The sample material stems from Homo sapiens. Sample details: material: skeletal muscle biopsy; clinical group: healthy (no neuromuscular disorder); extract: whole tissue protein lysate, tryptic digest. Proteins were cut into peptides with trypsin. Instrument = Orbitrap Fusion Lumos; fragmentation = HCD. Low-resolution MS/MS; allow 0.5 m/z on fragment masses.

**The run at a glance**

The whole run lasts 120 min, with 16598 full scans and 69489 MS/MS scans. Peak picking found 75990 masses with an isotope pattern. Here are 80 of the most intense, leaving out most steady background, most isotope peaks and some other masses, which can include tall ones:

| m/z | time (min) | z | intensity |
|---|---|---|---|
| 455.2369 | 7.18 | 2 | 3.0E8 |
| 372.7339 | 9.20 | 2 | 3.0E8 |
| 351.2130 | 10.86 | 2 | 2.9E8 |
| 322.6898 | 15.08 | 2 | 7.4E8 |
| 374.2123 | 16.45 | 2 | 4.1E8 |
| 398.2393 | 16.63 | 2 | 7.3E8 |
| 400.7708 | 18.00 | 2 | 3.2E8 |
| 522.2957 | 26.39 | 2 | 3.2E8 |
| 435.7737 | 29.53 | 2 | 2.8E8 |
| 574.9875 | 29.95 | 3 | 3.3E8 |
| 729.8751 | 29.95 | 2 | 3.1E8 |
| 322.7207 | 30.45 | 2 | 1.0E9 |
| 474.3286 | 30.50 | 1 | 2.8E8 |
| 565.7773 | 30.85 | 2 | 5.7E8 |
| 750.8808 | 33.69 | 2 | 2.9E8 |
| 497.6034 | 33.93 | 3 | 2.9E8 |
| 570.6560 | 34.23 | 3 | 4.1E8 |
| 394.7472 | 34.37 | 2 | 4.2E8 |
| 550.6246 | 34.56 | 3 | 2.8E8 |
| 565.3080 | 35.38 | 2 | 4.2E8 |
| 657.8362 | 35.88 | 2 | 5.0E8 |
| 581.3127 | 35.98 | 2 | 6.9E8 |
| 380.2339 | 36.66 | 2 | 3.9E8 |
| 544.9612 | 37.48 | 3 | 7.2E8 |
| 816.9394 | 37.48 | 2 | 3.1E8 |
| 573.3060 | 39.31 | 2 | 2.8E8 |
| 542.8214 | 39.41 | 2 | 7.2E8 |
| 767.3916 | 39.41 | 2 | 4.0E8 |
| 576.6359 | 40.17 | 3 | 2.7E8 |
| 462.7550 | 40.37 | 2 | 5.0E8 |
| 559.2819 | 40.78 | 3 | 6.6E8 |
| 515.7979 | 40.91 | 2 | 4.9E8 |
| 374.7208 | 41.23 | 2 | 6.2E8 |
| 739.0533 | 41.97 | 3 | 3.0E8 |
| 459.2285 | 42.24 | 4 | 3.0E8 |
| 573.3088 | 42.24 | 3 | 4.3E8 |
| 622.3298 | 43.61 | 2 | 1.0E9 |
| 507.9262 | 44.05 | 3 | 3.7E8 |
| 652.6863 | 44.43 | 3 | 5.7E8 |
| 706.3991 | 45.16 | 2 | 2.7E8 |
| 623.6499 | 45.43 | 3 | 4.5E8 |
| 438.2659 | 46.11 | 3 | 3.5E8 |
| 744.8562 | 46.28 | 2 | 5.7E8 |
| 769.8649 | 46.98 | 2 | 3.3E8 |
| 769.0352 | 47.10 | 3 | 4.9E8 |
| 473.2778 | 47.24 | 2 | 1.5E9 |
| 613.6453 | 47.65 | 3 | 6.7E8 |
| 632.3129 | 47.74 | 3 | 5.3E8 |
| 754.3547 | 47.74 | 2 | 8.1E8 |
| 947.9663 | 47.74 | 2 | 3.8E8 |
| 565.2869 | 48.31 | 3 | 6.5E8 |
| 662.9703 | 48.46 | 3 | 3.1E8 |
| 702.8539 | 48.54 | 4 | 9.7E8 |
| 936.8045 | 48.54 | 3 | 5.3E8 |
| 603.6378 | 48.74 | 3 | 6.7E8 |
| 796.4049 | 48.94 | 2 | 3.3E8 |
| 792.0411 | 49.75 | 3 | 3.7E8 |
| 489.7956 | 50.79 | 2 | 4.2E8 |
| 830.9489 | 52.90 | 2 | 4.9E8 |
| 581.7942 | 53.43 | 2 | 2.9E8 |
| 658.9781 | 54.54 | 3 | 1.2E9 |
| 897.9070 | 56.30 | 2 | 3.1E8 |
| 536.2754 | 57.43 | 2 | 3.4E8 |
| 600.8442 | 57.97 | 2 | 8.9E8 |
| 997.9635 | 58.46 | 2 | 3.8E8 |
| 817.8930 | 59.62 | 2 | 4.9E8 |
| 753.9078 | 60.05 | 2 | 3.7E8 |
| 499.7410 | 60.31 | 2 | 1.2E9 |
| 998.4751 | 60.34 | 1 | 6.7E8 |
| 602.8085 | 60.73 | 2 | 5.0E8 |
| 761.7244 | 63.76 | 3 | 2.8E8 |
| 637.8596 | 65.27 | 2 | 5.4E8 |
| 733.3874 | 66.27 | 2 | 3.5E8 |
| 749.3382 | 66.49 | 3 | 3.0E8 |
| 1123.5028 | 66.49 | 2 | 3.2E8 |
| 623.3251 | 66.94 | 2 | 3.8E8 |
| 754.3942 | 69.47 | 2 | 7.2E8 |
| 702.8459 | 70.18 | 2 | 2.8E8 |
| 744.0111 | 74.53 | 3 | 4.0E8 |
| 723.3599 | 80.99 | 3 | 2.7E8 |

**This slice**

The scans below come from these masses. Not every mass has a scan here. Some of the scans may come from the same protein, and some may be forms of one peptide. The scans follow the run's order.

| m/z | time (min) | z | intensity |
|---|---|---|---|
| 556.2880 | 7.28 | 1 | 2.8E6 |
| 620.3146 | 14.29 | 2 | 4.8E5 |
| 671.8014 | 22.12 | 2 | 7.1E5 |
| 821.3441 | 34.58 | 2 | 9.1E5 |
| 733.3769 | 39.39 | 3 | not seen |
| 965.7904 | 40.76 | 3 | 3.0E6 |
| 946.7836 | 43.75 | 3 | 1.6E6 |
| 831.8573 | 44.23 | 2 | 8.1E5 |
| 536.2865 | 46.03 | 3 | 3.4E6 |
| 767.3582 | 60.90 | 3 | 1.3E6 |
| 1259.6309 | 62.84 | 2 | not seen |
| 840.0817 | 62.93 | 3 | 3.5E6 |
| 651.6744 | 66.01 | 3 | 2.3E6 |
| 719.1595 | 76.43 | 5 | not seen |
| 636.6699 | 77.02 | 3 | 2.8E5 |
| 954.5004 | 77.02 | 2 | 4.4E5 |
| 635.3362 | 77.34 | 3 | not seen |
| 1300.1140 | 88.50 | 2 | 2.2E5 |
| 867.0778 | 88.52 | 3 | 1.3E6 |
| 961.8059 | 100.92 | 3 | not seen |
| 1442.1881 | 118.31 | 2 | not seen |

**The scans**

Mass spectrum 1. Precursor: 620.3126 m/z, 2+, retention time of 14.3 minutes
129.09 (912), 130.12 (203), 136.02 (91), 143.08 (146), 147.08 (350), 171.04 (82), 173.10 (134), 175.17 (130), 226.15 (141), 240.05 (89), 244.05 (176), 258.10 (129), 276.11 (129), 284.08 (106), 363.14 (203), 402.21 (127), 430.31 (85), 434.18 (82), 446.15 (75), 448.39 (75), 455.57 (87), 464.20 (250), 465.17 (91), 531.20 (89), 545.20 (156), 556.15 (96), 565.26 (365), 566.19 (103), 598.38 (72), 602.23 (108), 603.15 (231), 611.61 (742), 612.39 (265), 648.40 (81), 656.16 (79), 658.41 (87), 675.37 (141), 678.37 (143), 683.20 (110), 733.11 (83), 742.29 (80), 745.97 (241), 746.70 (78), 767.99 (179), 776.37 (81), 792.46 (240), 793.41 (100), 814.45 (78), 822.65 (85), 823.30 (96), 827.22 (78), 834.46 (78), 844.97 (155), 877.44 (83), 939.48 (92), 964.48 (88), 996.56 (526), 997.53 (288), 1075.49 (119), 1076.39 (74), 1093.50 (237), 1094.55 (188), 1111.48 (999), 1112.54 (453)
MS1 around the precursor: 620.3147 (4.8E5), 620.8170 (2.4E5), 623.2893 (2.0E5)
Ranked matches: {"KDGFNITTSEK": "99%"}
Protein: Titin (TTN, Q8WZ42)
Interpreted peaks:
1111.48  y10
129.09  y1-H2O
611.61  parent-H2O 2+
996.56  y9
1112.54  y10 13C
565.26  y5
147.08  y1
997.53  y9 13C
464.20  y4
792.46  y7
1093.50  b10
363.14  y3
1094.55  b10 13C
244.05  b2
545.20  b5-NH3
678.37  y6
226.15  b2-H2O
675.37  b6
258.10  y2-H2O
276.11  y2
1075.49  b10-H2O
284.08  b3-NH3
566.19  y5 13C
793.41  y7 13C
939.48  y8
465.17  y4 13C
964.48  b9
877.44  b8
776.37  b7
448.39  b4
446.15  y4-H2O

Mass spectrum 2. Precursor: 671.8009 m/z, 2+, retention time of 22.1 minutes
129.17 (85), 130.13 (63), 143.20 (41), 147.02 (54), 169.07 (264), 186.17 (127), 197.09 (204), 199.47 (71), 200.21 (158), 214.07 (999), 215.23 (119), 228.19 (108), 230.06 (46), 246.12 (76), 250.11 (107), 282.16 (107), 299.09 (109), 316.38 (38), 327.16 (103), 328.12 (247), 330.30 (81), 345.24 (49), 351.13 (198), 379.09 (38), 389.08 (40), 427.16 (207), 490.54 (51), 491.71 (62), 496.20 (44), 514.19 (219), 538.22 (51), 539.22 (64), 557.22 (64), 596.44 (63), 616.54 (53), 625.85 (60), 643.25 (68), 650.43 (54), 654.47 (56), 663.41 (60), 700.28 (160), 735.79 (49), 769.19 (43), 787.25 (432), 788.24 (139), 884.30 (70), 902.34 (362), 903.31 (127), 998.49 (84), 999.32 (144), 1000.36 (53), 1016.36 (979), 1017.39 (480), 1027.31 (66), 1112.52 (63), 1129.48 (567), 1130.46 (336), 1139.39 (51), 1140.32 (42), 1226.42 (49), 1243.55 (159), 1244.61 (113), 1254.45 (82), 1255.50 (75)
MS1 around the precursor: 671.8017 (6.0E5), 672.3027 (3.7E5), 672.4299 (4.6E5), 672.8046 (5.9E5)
Ranked matches: {"VNINDSGEYTCK": "99%"}
Protein: Titin (TTN, Q8WZ42)
Interpreted peaks:
214.07  b2
1016.36  y9
1129.48  y10
1017.39  y9 13C
787.25  y7
902.34  y8
1130.46  y10 13C
514.19  y4
197.09  b2-NH3
351.13  y3
700.28  y6 or b7
1243.55  y11
999.32  y9-NH3
788.24  y7 13C
186.17  a2
903.31  y8 13C
1244.61  y11 13C
299.09  a3
250.11  y2
327.16  b3
884.30  y8-H2O
539.22  b5-NH3
1112.52  y10-NH3
147.02  y1
1000.36  y9-NH3 13C
538.22  b5-H2O
1226.42  y11-NH3
496.20  y4-H2O
769.19  y7-H2O

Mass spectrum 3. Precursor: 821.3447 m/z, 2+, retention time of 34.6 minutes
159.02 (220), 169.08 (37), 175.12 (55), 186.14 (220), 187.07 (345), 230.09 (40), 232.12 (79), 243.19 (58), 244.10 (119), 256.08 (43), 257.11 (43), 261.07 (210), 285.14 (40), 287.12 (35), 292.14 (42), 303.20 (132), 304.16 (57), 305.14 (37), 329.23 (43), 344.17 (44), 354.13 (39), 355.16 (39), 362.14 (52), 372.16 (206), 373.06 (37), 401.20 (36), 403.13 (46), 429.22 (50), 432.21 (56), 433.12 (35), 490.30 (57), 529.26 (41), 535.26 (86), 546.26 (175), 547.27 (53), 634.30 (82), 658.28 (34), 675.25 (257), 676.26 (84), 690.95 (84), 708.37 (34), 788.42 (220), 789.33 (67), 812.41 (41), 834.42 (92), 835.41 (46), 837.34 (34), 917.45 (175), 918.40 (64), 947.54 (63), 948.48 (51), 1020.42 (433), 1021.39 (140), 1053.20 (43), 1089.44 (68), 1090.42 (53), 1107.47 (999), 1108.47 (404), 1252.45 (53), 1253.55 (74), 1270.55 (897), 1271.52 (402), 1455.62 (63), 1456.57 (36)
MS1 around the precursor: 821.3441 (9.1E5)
Ranked matches: {"DAGQYSCEIENEAGR": "99%"}
Protein: Titin (TTN, Q8WZ42)
Interpreted peaks:
1107.47  y10
1270.55  y11
1020.42  y9
1108.47  y10 13C
1271.52  y11 13C
187.07  b2
675.25  y6
788.42  y7
159.02  a2
372.16  b4
546.26  y5
917.45  y8
1021.39  y9 13C
303.20  y3
244.10  b3
535.26  b5
690.95  y12-H2O 2+
676.26  y6 13C
232.12  y2
1253.55  y11-NH3
1089.44  y10-H2O
789.33  y7 13C
918.40  y8 13C
1455.62  y13
432.21  y4
175.12  y1
1252.45  y11-H2O
547.27  y5 13C
344.17  a4
812.41  parent-H2O 2+
529.26  y5-NH3
285.14  y3-H2O
355.16  b4-NH3
354.13  b4-H2O
373.06  b4 13C
169.08  b2-H2O
1456.57  y13 13C
708.37  b7-NH3
837.34  b8-NH3
658.28  y6-NH3

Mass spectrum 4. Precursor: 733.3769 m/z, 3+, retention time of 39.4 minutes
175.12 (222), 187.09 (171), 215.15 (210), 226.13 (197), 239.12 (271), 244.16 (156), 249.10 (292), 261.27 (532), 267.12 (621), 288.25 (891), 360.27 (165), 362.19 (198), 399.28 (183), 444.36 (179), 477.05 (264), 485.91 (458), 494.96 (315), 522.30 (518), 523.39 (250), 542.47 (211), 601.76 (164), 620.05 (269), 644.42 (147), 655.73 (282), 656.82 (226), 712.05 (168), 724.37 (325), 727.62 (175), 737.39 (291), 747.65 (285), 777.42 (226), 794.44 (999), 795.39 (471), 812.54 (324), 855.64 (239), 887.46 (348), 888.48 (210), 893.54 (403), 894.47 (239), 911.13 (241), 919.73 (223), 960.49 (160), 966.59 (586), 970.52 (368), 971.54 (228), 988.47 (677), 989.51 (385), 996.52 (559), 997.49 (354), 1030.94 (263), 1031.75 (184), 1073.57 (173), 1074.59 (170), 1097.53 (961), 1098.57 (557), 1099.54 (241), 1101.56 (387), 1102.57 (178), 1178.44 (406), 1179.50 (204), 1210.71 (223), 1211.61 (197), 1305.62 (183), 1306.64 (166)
Ranked matches: {"EIRPGGNYTITCVGNTPHLR": "99%"}
Protein: Titin (TTN, Q8WZ42)
Interpreted peaks:
794.44  y7
1097.53  y10
288.25  y2
988.47  b9
996.52  y9
1098.57  y10 13C
522.30  y4
795.39  y7 13C
893.54  y8
1101.56  b10
989.51  b9 13C
970.52  b9-H2O
997.49  y9 13C
887.46  b8 or b17 2+
724.37  b7
494.96  b9 2+
249.10  b4 2+
737.39  y6
894.47  y8 13C
971.54  b9-H2O 13C
777.42  y7-NH3
1210.71  y11
175.12  y1
542.47  b10-H2O 2+
215.15  a2
1211.61  y11 13C
1305.62  b12
399.28  b3
444.36  b8 2+
1102.57  b10 13C
727.62  parent-H2O 3+
1306.64  b12 13C
601.76  b11 2+
960.49  a9
644.42  b12-H2O 2+

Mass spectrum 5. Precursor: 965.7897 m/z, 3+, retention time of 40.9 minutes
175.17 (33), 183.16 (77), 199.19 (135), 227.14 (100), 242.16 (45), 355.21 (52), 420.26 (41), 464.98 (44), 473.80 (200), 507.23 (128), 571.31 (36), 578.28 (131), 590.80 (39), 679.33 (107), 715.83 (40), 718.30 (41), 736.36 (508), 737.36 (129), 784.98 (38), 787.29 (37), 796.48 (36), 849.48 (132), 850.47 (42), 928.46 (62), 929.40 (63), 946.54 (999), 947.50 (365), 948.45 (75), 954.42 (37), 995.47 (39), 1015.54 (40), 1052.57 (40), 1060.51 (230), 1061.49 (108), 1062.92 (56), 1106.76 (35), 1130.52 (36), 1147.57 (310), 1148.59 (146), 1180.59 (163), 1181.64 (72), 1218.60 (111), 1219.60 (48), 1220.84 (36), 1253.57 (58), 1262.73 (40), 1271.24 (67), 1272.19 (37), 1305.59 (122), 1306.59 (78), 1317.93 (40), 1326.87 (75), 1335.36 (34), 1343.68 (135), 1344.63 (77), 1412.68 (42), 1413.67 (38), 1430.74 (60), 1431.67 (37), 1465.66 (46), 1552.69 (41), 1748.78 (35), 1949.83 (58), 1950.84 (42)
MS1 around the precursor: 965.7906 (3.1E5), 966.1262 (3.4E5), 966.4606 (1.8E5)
Ranked matches: {"ILQTDLSHSGQYSC(cam)SASNPLGTASSSAR": "99%"}
Protein: Titin (TTN, Q8WZ42)
Interpreted peaks:
946.54  y10
736.36  y8
947.50  y10 13C
1147.57  y12
1060.51  y11
473.80  y10 2+
1180.59  b11
1148.59  y12 13C
199.19  a2
1343.68  b12
849.48  y9
578.28  y6
737.36  y8 13C
507.23  y5
1305.59  y14
1218.60  y13
1061.49  y11 13C
679.33  y7
227.14  b2
1306.59  y14 13C
1344.63  b12 13C
1181.64  b11 13C
1271.24  y25 2+
929.40  y10-NH3
928.46  y10-H2O
1430.74  b13
1949.83  b18
1062.92  y21 2+
355.21  b3
1219.60  y13 13C
1465.66  y15
850.47  y9 13C
1950.84  b18 13C
1412.68  b13-H2O
718.30  y8-H2O
1552.69  y16
420.26  y4
715.83  b13 2+
1052.57  b10
590.80  b11 2+
995.47  b9
1431.67  b13 13C
571.31  b5
1130.52  y12-NH3
1748.78  b16
1106.76  y22 2+
1335.36  y26 2+
175.17  y1

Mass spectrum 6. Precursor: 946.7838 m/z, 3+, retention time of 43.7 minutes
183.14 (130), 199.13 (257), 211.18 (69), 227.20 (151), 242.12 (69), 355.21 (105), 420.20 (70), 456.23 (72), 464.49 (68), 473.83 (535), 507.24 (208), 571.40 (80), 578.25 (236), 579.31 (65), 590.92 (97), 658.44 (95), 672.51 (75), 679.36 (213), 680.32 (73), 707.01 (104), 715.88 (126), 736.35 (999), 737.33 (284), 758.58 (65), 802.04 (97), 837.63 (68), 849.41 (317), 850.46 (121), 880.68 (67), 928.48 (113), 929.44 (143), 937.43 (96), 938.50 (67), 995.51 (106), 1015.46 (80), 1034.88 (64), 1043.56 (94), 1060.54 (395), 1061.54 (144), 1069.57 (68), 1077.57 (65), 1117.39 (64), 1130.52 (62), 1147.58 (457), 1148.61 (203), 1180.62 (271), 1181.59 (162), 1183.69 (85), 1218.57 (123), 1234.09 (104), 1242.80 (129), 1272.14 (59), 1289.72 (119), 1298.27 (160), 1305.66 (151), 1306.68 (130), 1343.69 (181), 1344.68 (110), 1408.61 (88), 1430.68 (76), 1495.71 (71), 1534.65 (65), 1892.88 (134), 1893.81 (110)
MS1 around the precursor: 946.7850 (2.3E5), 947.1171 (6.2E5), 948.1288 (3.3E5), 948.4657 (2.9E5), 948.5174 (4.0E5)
Against scan 5, this peptide measures about 57.02 Da lighter. The peaks in common include scan 5's y7, y8, y9, y10 2+, y11, y12, y13 and y14. Moved by the same mass, divided by the ion's charge: scan 5's b18 to 1892.88, y15 to 1408.61, y16 to 1495.71, y21 2+ to 1034.88, y25 2+ to 1242.80.
Ranked matches: {"ILQTDLSHSGQYSCSASNPLGTASSSAR": "99%"}
Protein: Titin (TTN, Q8WZ42)
Interpreted peaks:
736.35  y8
473.83  y10 2+
1147.58  y12
1060.54  y11
849.41  y9
737.33  y8 13C
1180.62  b11
199.13  a2
578.25  y6
679.36  y7
507.24  y5
1148.61  y12 13C
1343.69  b12
1181.59  b11 13C
1305.66  y14
227.20  b2
1061.54  y11 13C
929.44  y10-NH3
1892.88  b18
1242.80  y25 2+
715.88  b13 2+
1218.57  y13
850.46  y9 13C
928.48  y10-H2O
1893.81  b18 13C
1344.68  b12 13C
995.51  b9 or b19 2+
355.21  b3
707.01  b13-H2O 2+
590.92  b11 2+
802.04  b15-H2O 2+
1408.61  y15
571.40  b5
1430.68  b13
672.51  b12 2+
680.32  y7 13C
456.23  b4
1495.71  y16
420.20  y4
837.63  b16-H2O 2+
758.58  b14-H2O 2+
579.31  y6 13C
1034.88  y21 2+
1130.52  y12-NH3

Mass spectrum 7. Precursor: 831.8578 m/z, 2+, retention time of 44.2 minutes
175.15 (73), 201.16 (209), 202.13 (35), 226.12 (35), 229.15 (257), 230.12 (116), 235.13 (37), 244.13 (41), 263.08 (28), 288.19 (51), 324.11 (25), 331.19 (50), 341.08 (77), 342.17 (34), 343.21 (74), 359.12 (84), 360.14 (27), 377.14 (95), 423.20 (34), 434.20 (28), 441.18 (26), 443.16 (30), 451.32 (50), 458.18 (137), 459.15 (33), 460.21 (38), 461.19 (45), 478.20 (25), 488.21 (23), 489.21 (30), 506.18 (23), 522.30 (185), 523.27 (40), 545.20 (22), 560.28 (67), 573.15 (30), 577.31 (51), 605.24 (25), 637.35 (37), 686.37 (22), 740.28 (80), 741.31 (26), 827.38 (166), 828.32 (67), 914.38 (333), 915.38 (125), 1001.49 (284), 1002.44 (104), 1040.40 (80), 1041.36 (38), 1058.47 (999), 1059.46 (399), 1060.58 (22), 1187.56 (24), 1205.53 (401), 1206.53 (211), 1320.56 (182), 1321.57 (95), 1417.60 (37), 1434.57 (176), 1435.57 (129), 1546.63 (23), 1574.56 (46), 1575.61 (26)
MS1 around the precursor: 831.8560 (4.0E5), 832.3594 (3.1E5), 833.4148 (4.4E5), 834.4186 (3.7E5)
Ranked matches: {"VENDFGSSSCDAYLR": "99%"}
Protein: Titin (TTN, Q8WZ42)
Interpreted peaks:
1058.47  y10
1205.53  y11
1059.46  y10 13C
914.38  y8
1001.49  y9
229.15  b2
1206.53  y11 13C
201.16  a2
522.30  y4
1320.56  y12
1434.57  y13
827.38  y7
458.18  b4
1435.57  y13 13C
915.38  y8 13C
1002.44  y9 13C
1321.57  y12 13C
740.28  y6
1040.40  y10-H2O
343.21  b3
175.15  y1
828.32  y7 13C
577.31  a5
288.19  y2
451.32  y3
523.27  y4 13C
1417.60  y13-NH3
637.35  y5
459.15  b4 13C
434.20  y3-NH3
741.31  y6 13C
441.18  b4-NH3
605.24  b5
1187.56  y11-H2O
1546.63  y14-NH3

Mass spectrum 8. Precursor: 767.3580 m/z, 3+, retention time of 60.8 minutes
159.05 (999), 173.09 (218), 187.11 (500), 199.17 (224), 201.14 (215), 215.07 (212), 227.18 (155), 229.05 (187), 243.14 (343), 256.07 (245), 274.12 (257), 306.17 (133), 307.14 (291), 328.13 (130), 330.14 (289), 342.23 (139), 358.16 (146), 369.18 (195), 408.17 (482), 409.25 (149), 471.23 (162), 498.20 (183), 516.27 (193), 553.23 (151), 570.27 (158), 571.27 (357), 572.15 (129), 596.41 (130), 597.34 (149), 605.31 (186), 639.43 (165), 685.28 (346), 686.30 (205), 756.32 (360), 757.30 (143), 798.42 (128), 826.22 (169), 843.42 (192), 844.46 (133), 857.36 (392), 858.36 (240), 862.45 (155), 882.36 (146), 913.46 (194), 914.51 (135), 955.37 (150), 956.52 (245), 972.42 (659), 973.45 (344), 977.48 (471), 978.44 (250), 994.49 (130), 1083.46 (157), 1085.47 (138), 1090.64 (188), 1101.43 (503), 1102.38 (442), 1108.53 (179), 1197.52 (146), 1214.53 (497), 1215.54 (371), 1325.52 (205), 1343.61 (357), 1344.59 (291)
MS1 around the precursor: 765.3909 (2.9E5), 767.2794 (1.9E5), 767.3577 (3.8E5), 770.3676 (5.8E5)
Ranked matches: {"SVSLEVN(deam)NLELEDTANYTC(cam)K": "40%", "SVSLEVNN(deam)LELEDTANYTC(cam)K": "40%", "SVSLEVNNLELEDTANYTC(cam)K at M+1": "15%"}
Protein: Titin (TTN, Q8WZ42)
Interpreted peaks (top candidate):
159.05  a2
972.42  y8
1101.43  y9
187.11  b2
1214.53  y10
408.17  y3
1102.38  y9 13C
857.36  y7
1215.54  y10 13C
756.32  y6
571.27  y4
1343.61  y11
685.28  y5
973.45  y8 13C
307.14  y2
1344.59  y11 13C
274.12  b3
256.07  b3-H2O
858.36  y7 13C
1325.52  y11-H2O
369.18  b4-H2O
516.27  b5
843.42  y14 2+
498.20  b5-H2O
1083.46  y9-H2O
553.23  y4-H2O
955.37  y8-NH3
409.25  y3 13C
597.34  b6-H2O
1197.52  y10-NH3
757.30  y6 13C
572.15  y4 13C

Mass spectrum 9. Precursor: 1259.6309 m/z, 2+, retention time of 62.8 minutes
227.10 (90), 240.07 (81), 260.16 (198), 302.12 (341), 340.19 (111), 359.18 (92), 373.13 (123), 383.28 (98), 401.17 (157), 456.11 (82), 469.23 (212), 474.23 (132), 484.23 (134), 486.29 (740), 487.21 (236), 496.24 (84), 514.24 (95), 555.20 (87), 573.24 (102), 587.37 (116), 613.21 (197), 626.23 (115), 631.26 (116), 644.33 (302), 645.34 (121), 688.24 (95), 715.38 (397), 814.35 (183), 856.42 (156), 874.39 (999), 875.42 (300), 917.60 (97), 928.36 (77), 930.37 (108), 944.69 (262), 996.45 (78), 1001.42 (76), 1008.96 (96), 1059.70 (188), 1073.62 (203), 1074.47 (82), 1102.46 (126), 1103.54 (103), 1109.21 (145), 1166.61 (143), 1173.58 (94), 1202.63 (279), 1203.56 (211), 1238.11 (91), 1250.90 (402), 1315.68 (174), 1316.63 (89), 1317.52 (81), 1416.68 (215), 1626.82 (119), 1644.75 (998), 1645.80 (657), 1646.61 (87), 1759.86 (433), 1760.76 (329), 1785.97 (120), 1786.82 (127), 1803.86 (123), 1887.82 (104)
Ranked matches: {"SVDVTEKDPMTLEC(cam)VVAGTPELK": "99%"}
Protein: Titin (TTN, Q8WZ42)
Interpreted peaks:
874.39  b8
1644.75  y15
486.29  y4
1645.80  y15 13C
1759.86  y16
1250.90  parent-H2O 2+
715.38  y7
302.12  b3
1760.76  y16 13C
644.33  y6
875.42  b8 13C
1202.63  y11
944.69  y17 2+
487.21  y4 13C
1416.68  y13
469.23  y4-NH3
1203.56  b11
1073.62  y10
260.16  y2
613.21  b6-H2O
1059.70  y19 2+
814.35  y8
1315.68  y12
401.17  b4
856.42  b8-H2O
1109.21  y20 2+
1166.61  y21 2+
484.23  b5-H2O
474.23  a5
1102.46  b10
1803.86  b16
373.13  a4
645.34  y6 13C
1626.82  y15-H2O
631.26  b6
587.37  y5
1887.82  y17
1103.54  b10 13C
383.28  b4-H2O
1008.96  y18 2+
1316.63  b12
1317.52  b12 13C

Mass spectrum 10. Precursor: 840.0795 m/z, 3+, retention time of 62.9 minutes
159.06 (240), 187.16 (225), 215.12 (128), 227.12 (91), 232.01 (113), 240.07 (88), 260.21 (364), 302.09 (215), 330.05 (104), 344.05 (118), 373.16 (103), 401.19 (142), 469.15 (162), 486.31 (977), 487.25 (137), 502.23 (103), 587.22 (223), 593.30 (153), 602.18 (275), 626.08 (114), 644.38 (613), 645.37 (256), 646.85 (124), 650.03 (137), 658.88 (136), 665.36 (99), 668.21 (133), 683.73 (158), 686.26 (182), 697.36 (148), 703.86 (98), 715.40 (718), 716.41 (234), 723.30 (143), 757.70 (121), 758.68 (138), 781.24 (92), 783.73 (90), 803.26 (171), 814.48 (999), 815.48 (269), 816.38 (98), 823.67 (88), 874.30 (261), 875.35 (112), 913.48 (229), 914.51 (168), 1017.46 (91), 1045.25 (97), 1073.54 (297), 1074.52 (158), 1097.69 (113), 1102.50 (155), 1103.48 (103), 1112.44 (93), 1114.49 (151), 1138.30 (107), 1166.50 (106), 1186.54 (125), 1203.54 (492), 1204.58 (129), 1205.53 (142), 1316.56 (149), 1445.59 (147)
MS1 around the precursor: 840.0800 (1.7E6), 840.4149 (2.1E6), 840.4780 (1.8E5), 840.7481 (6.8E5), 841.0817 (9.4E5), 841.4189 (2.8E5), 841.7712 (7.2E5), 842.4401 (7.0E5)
Same neutral mass as scan 9, at another charge and at about the same time. The peaks in common include that scan's y2, y4, y5, y6, y7, y8, y10 and y21 2+.
Ranked matches: {"SVDVTEKDPMTLEC(cam)VVAGTPELK": "90%"}
Protein: Titin (TTN, Q8WZ42)
Interpreted peaks:
814.48  y8
486.31  y4
715.40  y7
644.38  y6
1203.54  b11
260.21  y2
1073.54  y10
602.18  b11 2+ or y11 2+
815.48  y8 13C
874.30  b8
645.37  y6 13C
159.06  a2
716.41  y7 13C
913.48  y9
187.16  b2
587.22  y5
302.09  b3
803.26  b14 2+
914.51  y9 13C
1102.50  b10
1316.56  b12
697.36  y7-H2O
1445.59  b13
723.30  b13 2+
401.19  b4
487.25  y4 13C
1204.58  b11 13C
1186.54  b22 2+ or b11-NH3
875.35  b8 13C
1166.50  y21 2+
502.23  b5
1103.48  b10 13C
373.16  a4
1017.46  b19 2+

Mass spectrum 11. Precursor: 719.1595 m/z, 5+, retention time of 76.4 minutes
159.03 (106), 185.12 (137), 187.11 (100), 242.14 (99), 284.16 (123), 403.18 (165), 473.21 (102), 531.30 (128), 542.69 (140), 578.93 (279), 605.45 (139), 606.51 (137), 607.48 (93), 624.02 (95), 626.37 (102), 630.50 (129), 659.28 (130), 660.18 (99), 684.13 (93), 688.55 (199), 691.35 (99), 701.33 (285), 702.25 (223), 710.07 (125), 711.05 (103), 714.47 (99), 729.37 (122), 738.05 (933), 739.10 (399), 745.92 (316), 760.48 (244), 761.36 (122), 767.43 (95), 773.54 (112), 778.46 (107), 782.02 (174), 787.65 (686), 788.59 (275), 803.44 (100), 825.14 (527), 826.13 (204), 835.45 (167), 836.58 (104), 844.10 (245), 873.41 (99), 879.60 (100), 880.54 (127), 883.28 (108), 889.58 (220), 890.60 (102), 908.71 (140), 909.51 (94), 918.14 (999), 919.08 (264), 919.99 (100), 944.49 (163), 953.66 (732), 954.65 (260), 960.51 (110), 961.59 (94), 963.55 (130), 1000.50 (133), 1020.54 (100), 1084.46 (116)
Ranked matches: {"KSPFFDIKPVSIDVIAGESADFECHVTGAQPMR": "99%"}
Protein: Titin (TTN, Q8WZ42)
Interpreted peaks:
918.14  y17 2+
738.05  b13 2+
953.66  y18 2+
787.65  b14 2+
825.14  y15 2+
745.92  y13 2+
844.10  b15 2+
760.48  y7
889.58  y16 2+
688.55  y12 2+
835.45  b7
403.18  y3
659.28  y6
963.55  b8
531.30  y4
761.36  y7 13C
836.58  b7 13C
879.60  b16 2+
624.02  b11 2+

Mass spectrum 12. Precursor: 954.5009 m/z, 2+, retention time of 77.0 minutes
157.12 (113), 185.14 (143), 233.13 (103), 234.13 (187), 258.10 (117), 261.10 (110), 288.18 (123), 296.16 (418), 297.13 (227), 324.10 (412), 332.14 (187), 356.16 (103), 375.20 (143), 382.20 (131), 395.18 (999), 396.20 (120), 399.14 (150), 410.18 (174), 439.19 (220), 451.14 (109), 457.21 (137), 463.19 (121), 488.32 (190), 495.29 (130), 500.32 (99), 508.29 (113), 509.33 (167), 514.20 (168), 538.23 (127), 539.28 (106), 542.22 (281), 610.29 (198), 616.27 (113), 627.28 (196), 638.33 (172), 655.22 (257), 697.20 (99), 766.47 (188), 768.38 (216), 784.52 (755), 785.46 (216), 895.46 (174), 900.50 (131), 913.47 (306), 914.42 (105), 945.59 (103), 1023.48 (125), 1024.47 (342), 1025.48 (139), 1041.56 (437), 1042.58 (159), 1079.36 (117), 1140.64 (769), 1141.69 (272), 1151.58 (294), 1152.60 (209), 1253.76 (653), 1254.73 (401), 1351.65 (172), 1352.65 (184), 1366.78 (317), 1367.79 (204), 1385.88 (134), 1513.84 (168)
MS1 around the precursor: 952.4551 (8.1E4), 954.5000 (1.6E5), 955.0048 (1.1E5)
Ranked matches: {"C(cam)YAFLLVQEPAQIVEK": "99%"}
Protein: Titin (TTN, Q8WZ42)
Interpreted peaks:
395.18  b3
1140.64  y10
784.52  y7
1253.76  y11
1041.56  y9
296.16  a2
324.10  b2
1254.73  y11 13C
1366.78  y12
913.47  y8
542.22  b4
1141.69  y10 13C
655.22  b5
785.46  y7 13C
768.38  b6
1367.79  y12 13C
627.28  a5
488.32  y4
766.47  y7-H2O
895.46  y8-H2O
1513.84  y13
514.20  a4
1042.58  y9 13C
375.20  y3
457.21  y8 2+
396.20  b3 13C
258.10  y2-H2O
616.27  y5
914.42  y8 13C
945.59  parent-H2O 2+

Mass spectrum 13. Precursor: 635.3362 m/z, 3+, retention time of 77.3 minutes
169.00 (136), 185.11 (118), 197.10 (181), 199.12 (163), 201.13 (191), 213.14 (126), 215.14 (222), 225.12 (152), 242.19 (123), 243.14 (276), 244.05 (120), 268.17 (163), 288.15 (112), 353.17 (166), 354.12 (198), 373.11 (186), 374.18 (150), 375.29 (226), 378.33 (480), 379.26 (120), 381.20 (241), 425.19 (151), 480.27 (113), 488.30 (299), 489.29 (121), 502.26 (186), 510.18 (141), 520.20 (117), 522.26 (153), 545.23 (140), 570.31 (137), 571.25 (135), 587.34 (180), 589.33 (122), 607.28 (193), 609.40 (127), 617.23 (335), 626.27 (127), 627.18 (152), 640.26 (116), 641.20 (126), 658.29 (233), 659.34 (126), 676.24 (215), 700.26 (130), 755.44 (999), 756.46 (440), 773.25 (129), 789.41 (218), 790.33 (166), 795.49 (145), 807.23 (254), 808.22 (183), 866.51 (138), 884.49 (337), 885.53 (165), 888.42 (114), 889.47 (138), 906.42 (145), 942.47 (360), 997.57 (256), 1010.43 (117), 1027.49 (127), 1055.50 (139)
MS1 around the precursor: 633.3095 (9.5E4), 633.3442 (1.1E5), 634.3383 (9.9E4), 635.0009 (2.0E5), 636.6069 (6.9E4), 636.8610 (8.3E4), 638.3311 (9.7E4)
Ranked matches: {"ENM(ox)ATLMVLEPAVIVEK at M+1": "99%"}
Protein: Titin (TTN, Q8WZ42)
Interpreted peaks:
755.44  y7
378.33  y7 2+
756.46  y7 13C
884.49  y8
488.30  y4
997.57  y9
807.23  b7
658.29  b6-H2O or y6
375.29  y3
676.24  b6
373.11  b3-H2O
587.34  y5
885.53  y8 13C
906.42  b8
510.18  b9 2+
570.31  y5-NH3
489.29  y4 13C
888.42  b8-H2O

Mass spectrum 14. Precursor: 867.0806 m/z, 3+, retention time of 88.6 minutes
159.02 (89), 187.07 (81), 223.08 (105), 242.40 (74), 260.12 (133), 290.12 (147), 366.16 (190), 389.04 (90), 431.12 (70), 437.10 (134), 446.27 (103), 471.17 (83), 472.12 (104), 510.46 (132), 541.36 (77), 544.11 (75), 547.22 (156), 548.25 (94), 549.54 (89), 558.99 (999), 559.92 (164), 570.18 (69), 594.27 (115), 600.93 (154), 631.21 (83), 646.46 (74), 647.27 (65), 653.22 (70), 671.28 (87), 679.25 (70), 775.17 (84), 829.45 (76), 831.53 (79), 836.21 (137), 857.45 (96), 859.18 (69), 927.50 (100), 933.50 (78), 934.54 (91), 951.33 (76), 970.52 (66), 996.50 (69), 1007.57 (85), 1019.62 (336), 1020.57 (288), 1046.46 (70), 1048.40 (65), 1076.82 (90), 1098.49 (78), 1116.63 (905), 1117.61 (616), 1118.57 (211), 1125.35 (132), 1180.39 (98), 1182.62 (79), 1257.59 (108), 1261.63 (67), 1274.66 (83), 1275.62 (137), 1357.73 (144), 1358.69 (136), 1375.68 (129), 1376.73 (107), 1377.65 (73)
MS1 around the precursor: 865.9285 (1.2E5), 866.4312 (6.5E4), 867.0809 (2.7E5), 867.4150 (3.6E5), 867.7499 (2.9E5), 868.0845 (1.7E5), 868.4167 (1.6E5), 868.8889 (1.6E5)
Ranked matches: {"YSDVELEC(cam)EVTGTPPFEVTWLK": "99%"}
Protein: Titin (TTN, Q8WZ42)
Interpreted peaks:
558.99  y9 2+
1116.63  y9
1019.62  y8
366.16  b3
547.22  y4
836.21  b7
437.10  a4
260.12  y2
510.46  y8 2+
1125.35  b9
1375.68  y12
594.27  b5
1257.59  y11-NH3
1376.73  y12 13C
223.08  a2
446.27  y3
159.02  immonium W
775.17  y6
1274.66  y11
1098.49  y9-H2O
646.46  y5
996.50  b8

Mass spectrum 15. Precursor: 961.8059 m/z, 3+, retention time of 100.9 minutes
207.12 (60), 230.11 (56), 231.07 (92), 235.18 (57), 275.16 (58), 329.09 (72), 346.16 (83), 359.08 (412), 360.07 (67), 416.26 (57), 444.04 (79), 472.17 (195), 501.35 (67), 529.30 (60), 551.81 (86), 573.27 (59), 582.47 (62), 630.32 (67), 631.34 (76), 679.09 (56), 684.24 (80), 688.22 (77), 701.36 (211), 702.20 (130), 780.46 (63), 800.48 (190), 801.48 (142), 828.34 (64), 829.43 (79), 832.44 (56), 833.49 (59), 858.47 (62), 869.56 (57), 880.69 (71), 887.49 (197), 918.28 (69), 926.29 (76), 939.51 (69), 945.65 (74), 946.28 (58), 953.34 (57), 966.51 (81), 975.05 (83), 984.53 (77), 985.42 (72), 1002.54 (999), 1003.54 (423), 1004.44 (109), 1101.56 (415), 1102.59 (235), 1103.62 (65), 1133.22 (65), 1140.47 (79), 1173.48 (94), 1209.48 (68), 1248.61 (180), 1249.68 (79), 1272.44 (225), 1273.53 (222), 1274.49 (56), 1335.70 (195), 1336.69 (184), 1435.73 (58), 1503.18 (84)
Ranked matches: {"DDQILDEDDNVYISFVDSVATLQIR": "99%"}
Protein: Titin (TTN, Q8WZ42)
Interpreted peaks:
1002.54  y9
1003.54  y9 13C
1101.56  y10
359.08  b3
1102.59  y10 13C
1272.44  b11
1273.53  b11 13C
701.36  y6
887.49  y8
472.17  b4
1335.70  y12
800.48  y7
1336.69  y12 13C
1248.61  y11
1173.48  b10
231.07  b2
551.81  y10 2+
1249.68  y11 13C
829.43  b7
984.53  y9-H2O
926.29  b8-H2O
630.32  y5
360.07  b3 13C
529.30  y4
416.26  y3
869.56  y8-H2O

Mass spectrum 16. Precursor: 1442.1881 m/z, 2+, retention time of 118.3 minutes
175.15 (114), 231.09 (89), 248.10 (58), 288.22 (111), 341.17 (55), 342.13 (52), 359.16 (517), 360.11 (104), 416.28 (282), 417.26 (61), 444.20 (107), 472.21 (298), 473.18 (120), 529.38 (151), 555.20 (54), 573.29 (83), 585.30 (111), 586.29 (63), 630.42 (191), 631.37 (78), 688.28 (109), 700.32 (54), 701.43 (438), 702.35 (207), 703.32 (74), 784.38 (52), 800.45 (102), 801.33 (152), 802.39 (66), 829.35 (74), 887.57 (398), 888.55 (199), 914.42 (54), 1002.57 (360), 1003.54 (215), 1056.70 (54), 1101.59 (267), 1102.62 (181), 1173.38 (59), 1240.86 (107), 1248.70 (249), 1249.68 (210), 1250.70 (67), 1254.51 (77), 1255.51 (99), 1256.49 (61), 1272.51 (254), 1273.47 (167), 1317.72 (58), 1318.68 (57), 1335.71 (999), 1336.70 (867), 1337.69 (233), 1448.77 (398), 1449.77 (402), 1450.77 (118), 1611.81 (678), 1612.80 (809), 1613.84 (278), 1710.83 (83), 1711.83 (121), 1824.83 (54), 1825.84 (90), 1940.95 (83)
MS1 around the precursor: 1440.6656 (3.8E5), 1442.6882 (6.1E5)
Same neutral mass as scan 15, at another charge, but 17 min later. The peaks in common include that scan's y5, y6, y7, y8, y9, y10, y11 and y12.
Ranked matches: {"DDQILDEDDNVYISFVDSVATLQIR": "90%"}
Protein: Titin (TTN, Q8WZ42)
Interpreted peaks:
1335.71  y12
1336.70  y12 13C
1612.80  y14 13C
1611.81  y14
359.16  b3
701.43  y6
1449.77  y13 13C
887.57  y8
1448.77  y13
1002.57  y9
472.21  b4
416.28  y3
1101.59  y10
1272.51  b11
1248.70  y11
1003.54  y9 13C
1249.68  y11 13C
702.35  y6 13C
888.55  y8 13C
630.42  y5
1102.62  y10 13C
1273.47  b11 13C
801.33  a7
529.38  y4
473.18  b4 13C
175.15  y1
585.30  b5
288.22  y2
444.20  a4
360.11  b3 13C
800.45  y7
1255.51  b11-NH3
231.09  b2
1710.83  y15
631.37  y5 13C
1254.51  b11-H2O
829.35  b7
417.26  y3 13C
1256.49  b11-NH3 13C
1173.38  b10
1317.72  y12-H2O
341.17  b3-H2O
700.32  b6

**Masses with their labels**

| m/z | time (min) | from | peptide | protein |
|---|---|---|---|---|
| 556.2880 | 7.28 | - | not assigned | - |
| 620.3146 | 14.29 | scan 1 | KDGFNITTSEK | TTN |
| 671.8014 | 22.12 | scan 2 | VNINDSGEYTCK | TTN |
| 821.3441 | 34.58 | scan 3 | DAGQYSCEIENEAGR | TTN |
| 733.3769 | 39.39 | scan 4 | EIRPGGNYTITCVGNTPHLR | TTN |
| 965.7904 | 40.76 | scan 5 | ILQTDLSHSGQYSC(cam)SASNPLGTASSSAR | TTN |
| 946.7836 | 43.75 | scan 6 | ILQTDLSHSGQYSCSASNPLGTASSSAR | TTN |
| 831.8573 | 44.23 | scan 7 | VENDFGSSSCDAYLR | TTN |
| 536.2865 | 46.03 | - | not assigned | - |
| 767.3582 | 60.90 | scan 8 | SVSLEVN(deam)NLELEDTANYTC(cam)K (modification uncertain) | TTN |
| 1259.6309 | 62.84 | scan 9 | SVDVTEKDPMTLEC(cam)VVAGTPELK | TTN |
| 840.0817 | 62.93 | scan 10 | SVDVTEKDPMTLEC(cam)VVAGTPELK | TTN |
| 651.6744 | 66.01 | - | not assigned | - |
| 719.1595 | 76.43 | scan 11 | KSPFFDIKPVSIDVIAGESADFECHVTGAQPMR | TTN |
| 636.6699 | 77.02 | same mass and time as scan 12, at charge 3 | C(cam)YAFLLVQEPAQIVEK | TTN |
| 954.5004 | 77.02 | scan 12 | C(cam)YAFLLVQEPAQIVEK | TTN |
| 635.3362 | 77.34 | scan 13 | ENM(ox)ATLMVLEPAVIVEK at M+1 | TTN |
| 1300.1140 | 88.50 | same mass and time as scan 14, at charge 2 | YSDVELEC(cam)EVTGTPPFEVTWLK | TTN |
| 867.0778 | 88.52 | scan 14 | YSDVELEC(cam)EVTGTPPFEVTWLK | TTN |
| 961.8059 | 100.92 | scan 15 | DDQILDEDDNVYISFVDSVATLQIR | TTN |
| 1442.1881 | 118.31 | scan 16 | DDQILDEDDNVYISFVDSVATLQIR | TTN |

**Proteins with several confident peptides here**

- Scans 1, 2, 3, 4, 5, 6, 7, 8, 9, 10, 11, 12, 13, 14, 15 and 16: 13 peptides of Titin (TTN, Q8WZ42). These scans cover residues 5896-5917, 6011-6035, 6058-6073, 6076-6098, 6142-6156, 6218-6237, 6620-6636, 6948-6958, 6979-6993, 7068-7079, 7161-7188, 7196-7228 and 7237-7256 of its 34350 residues.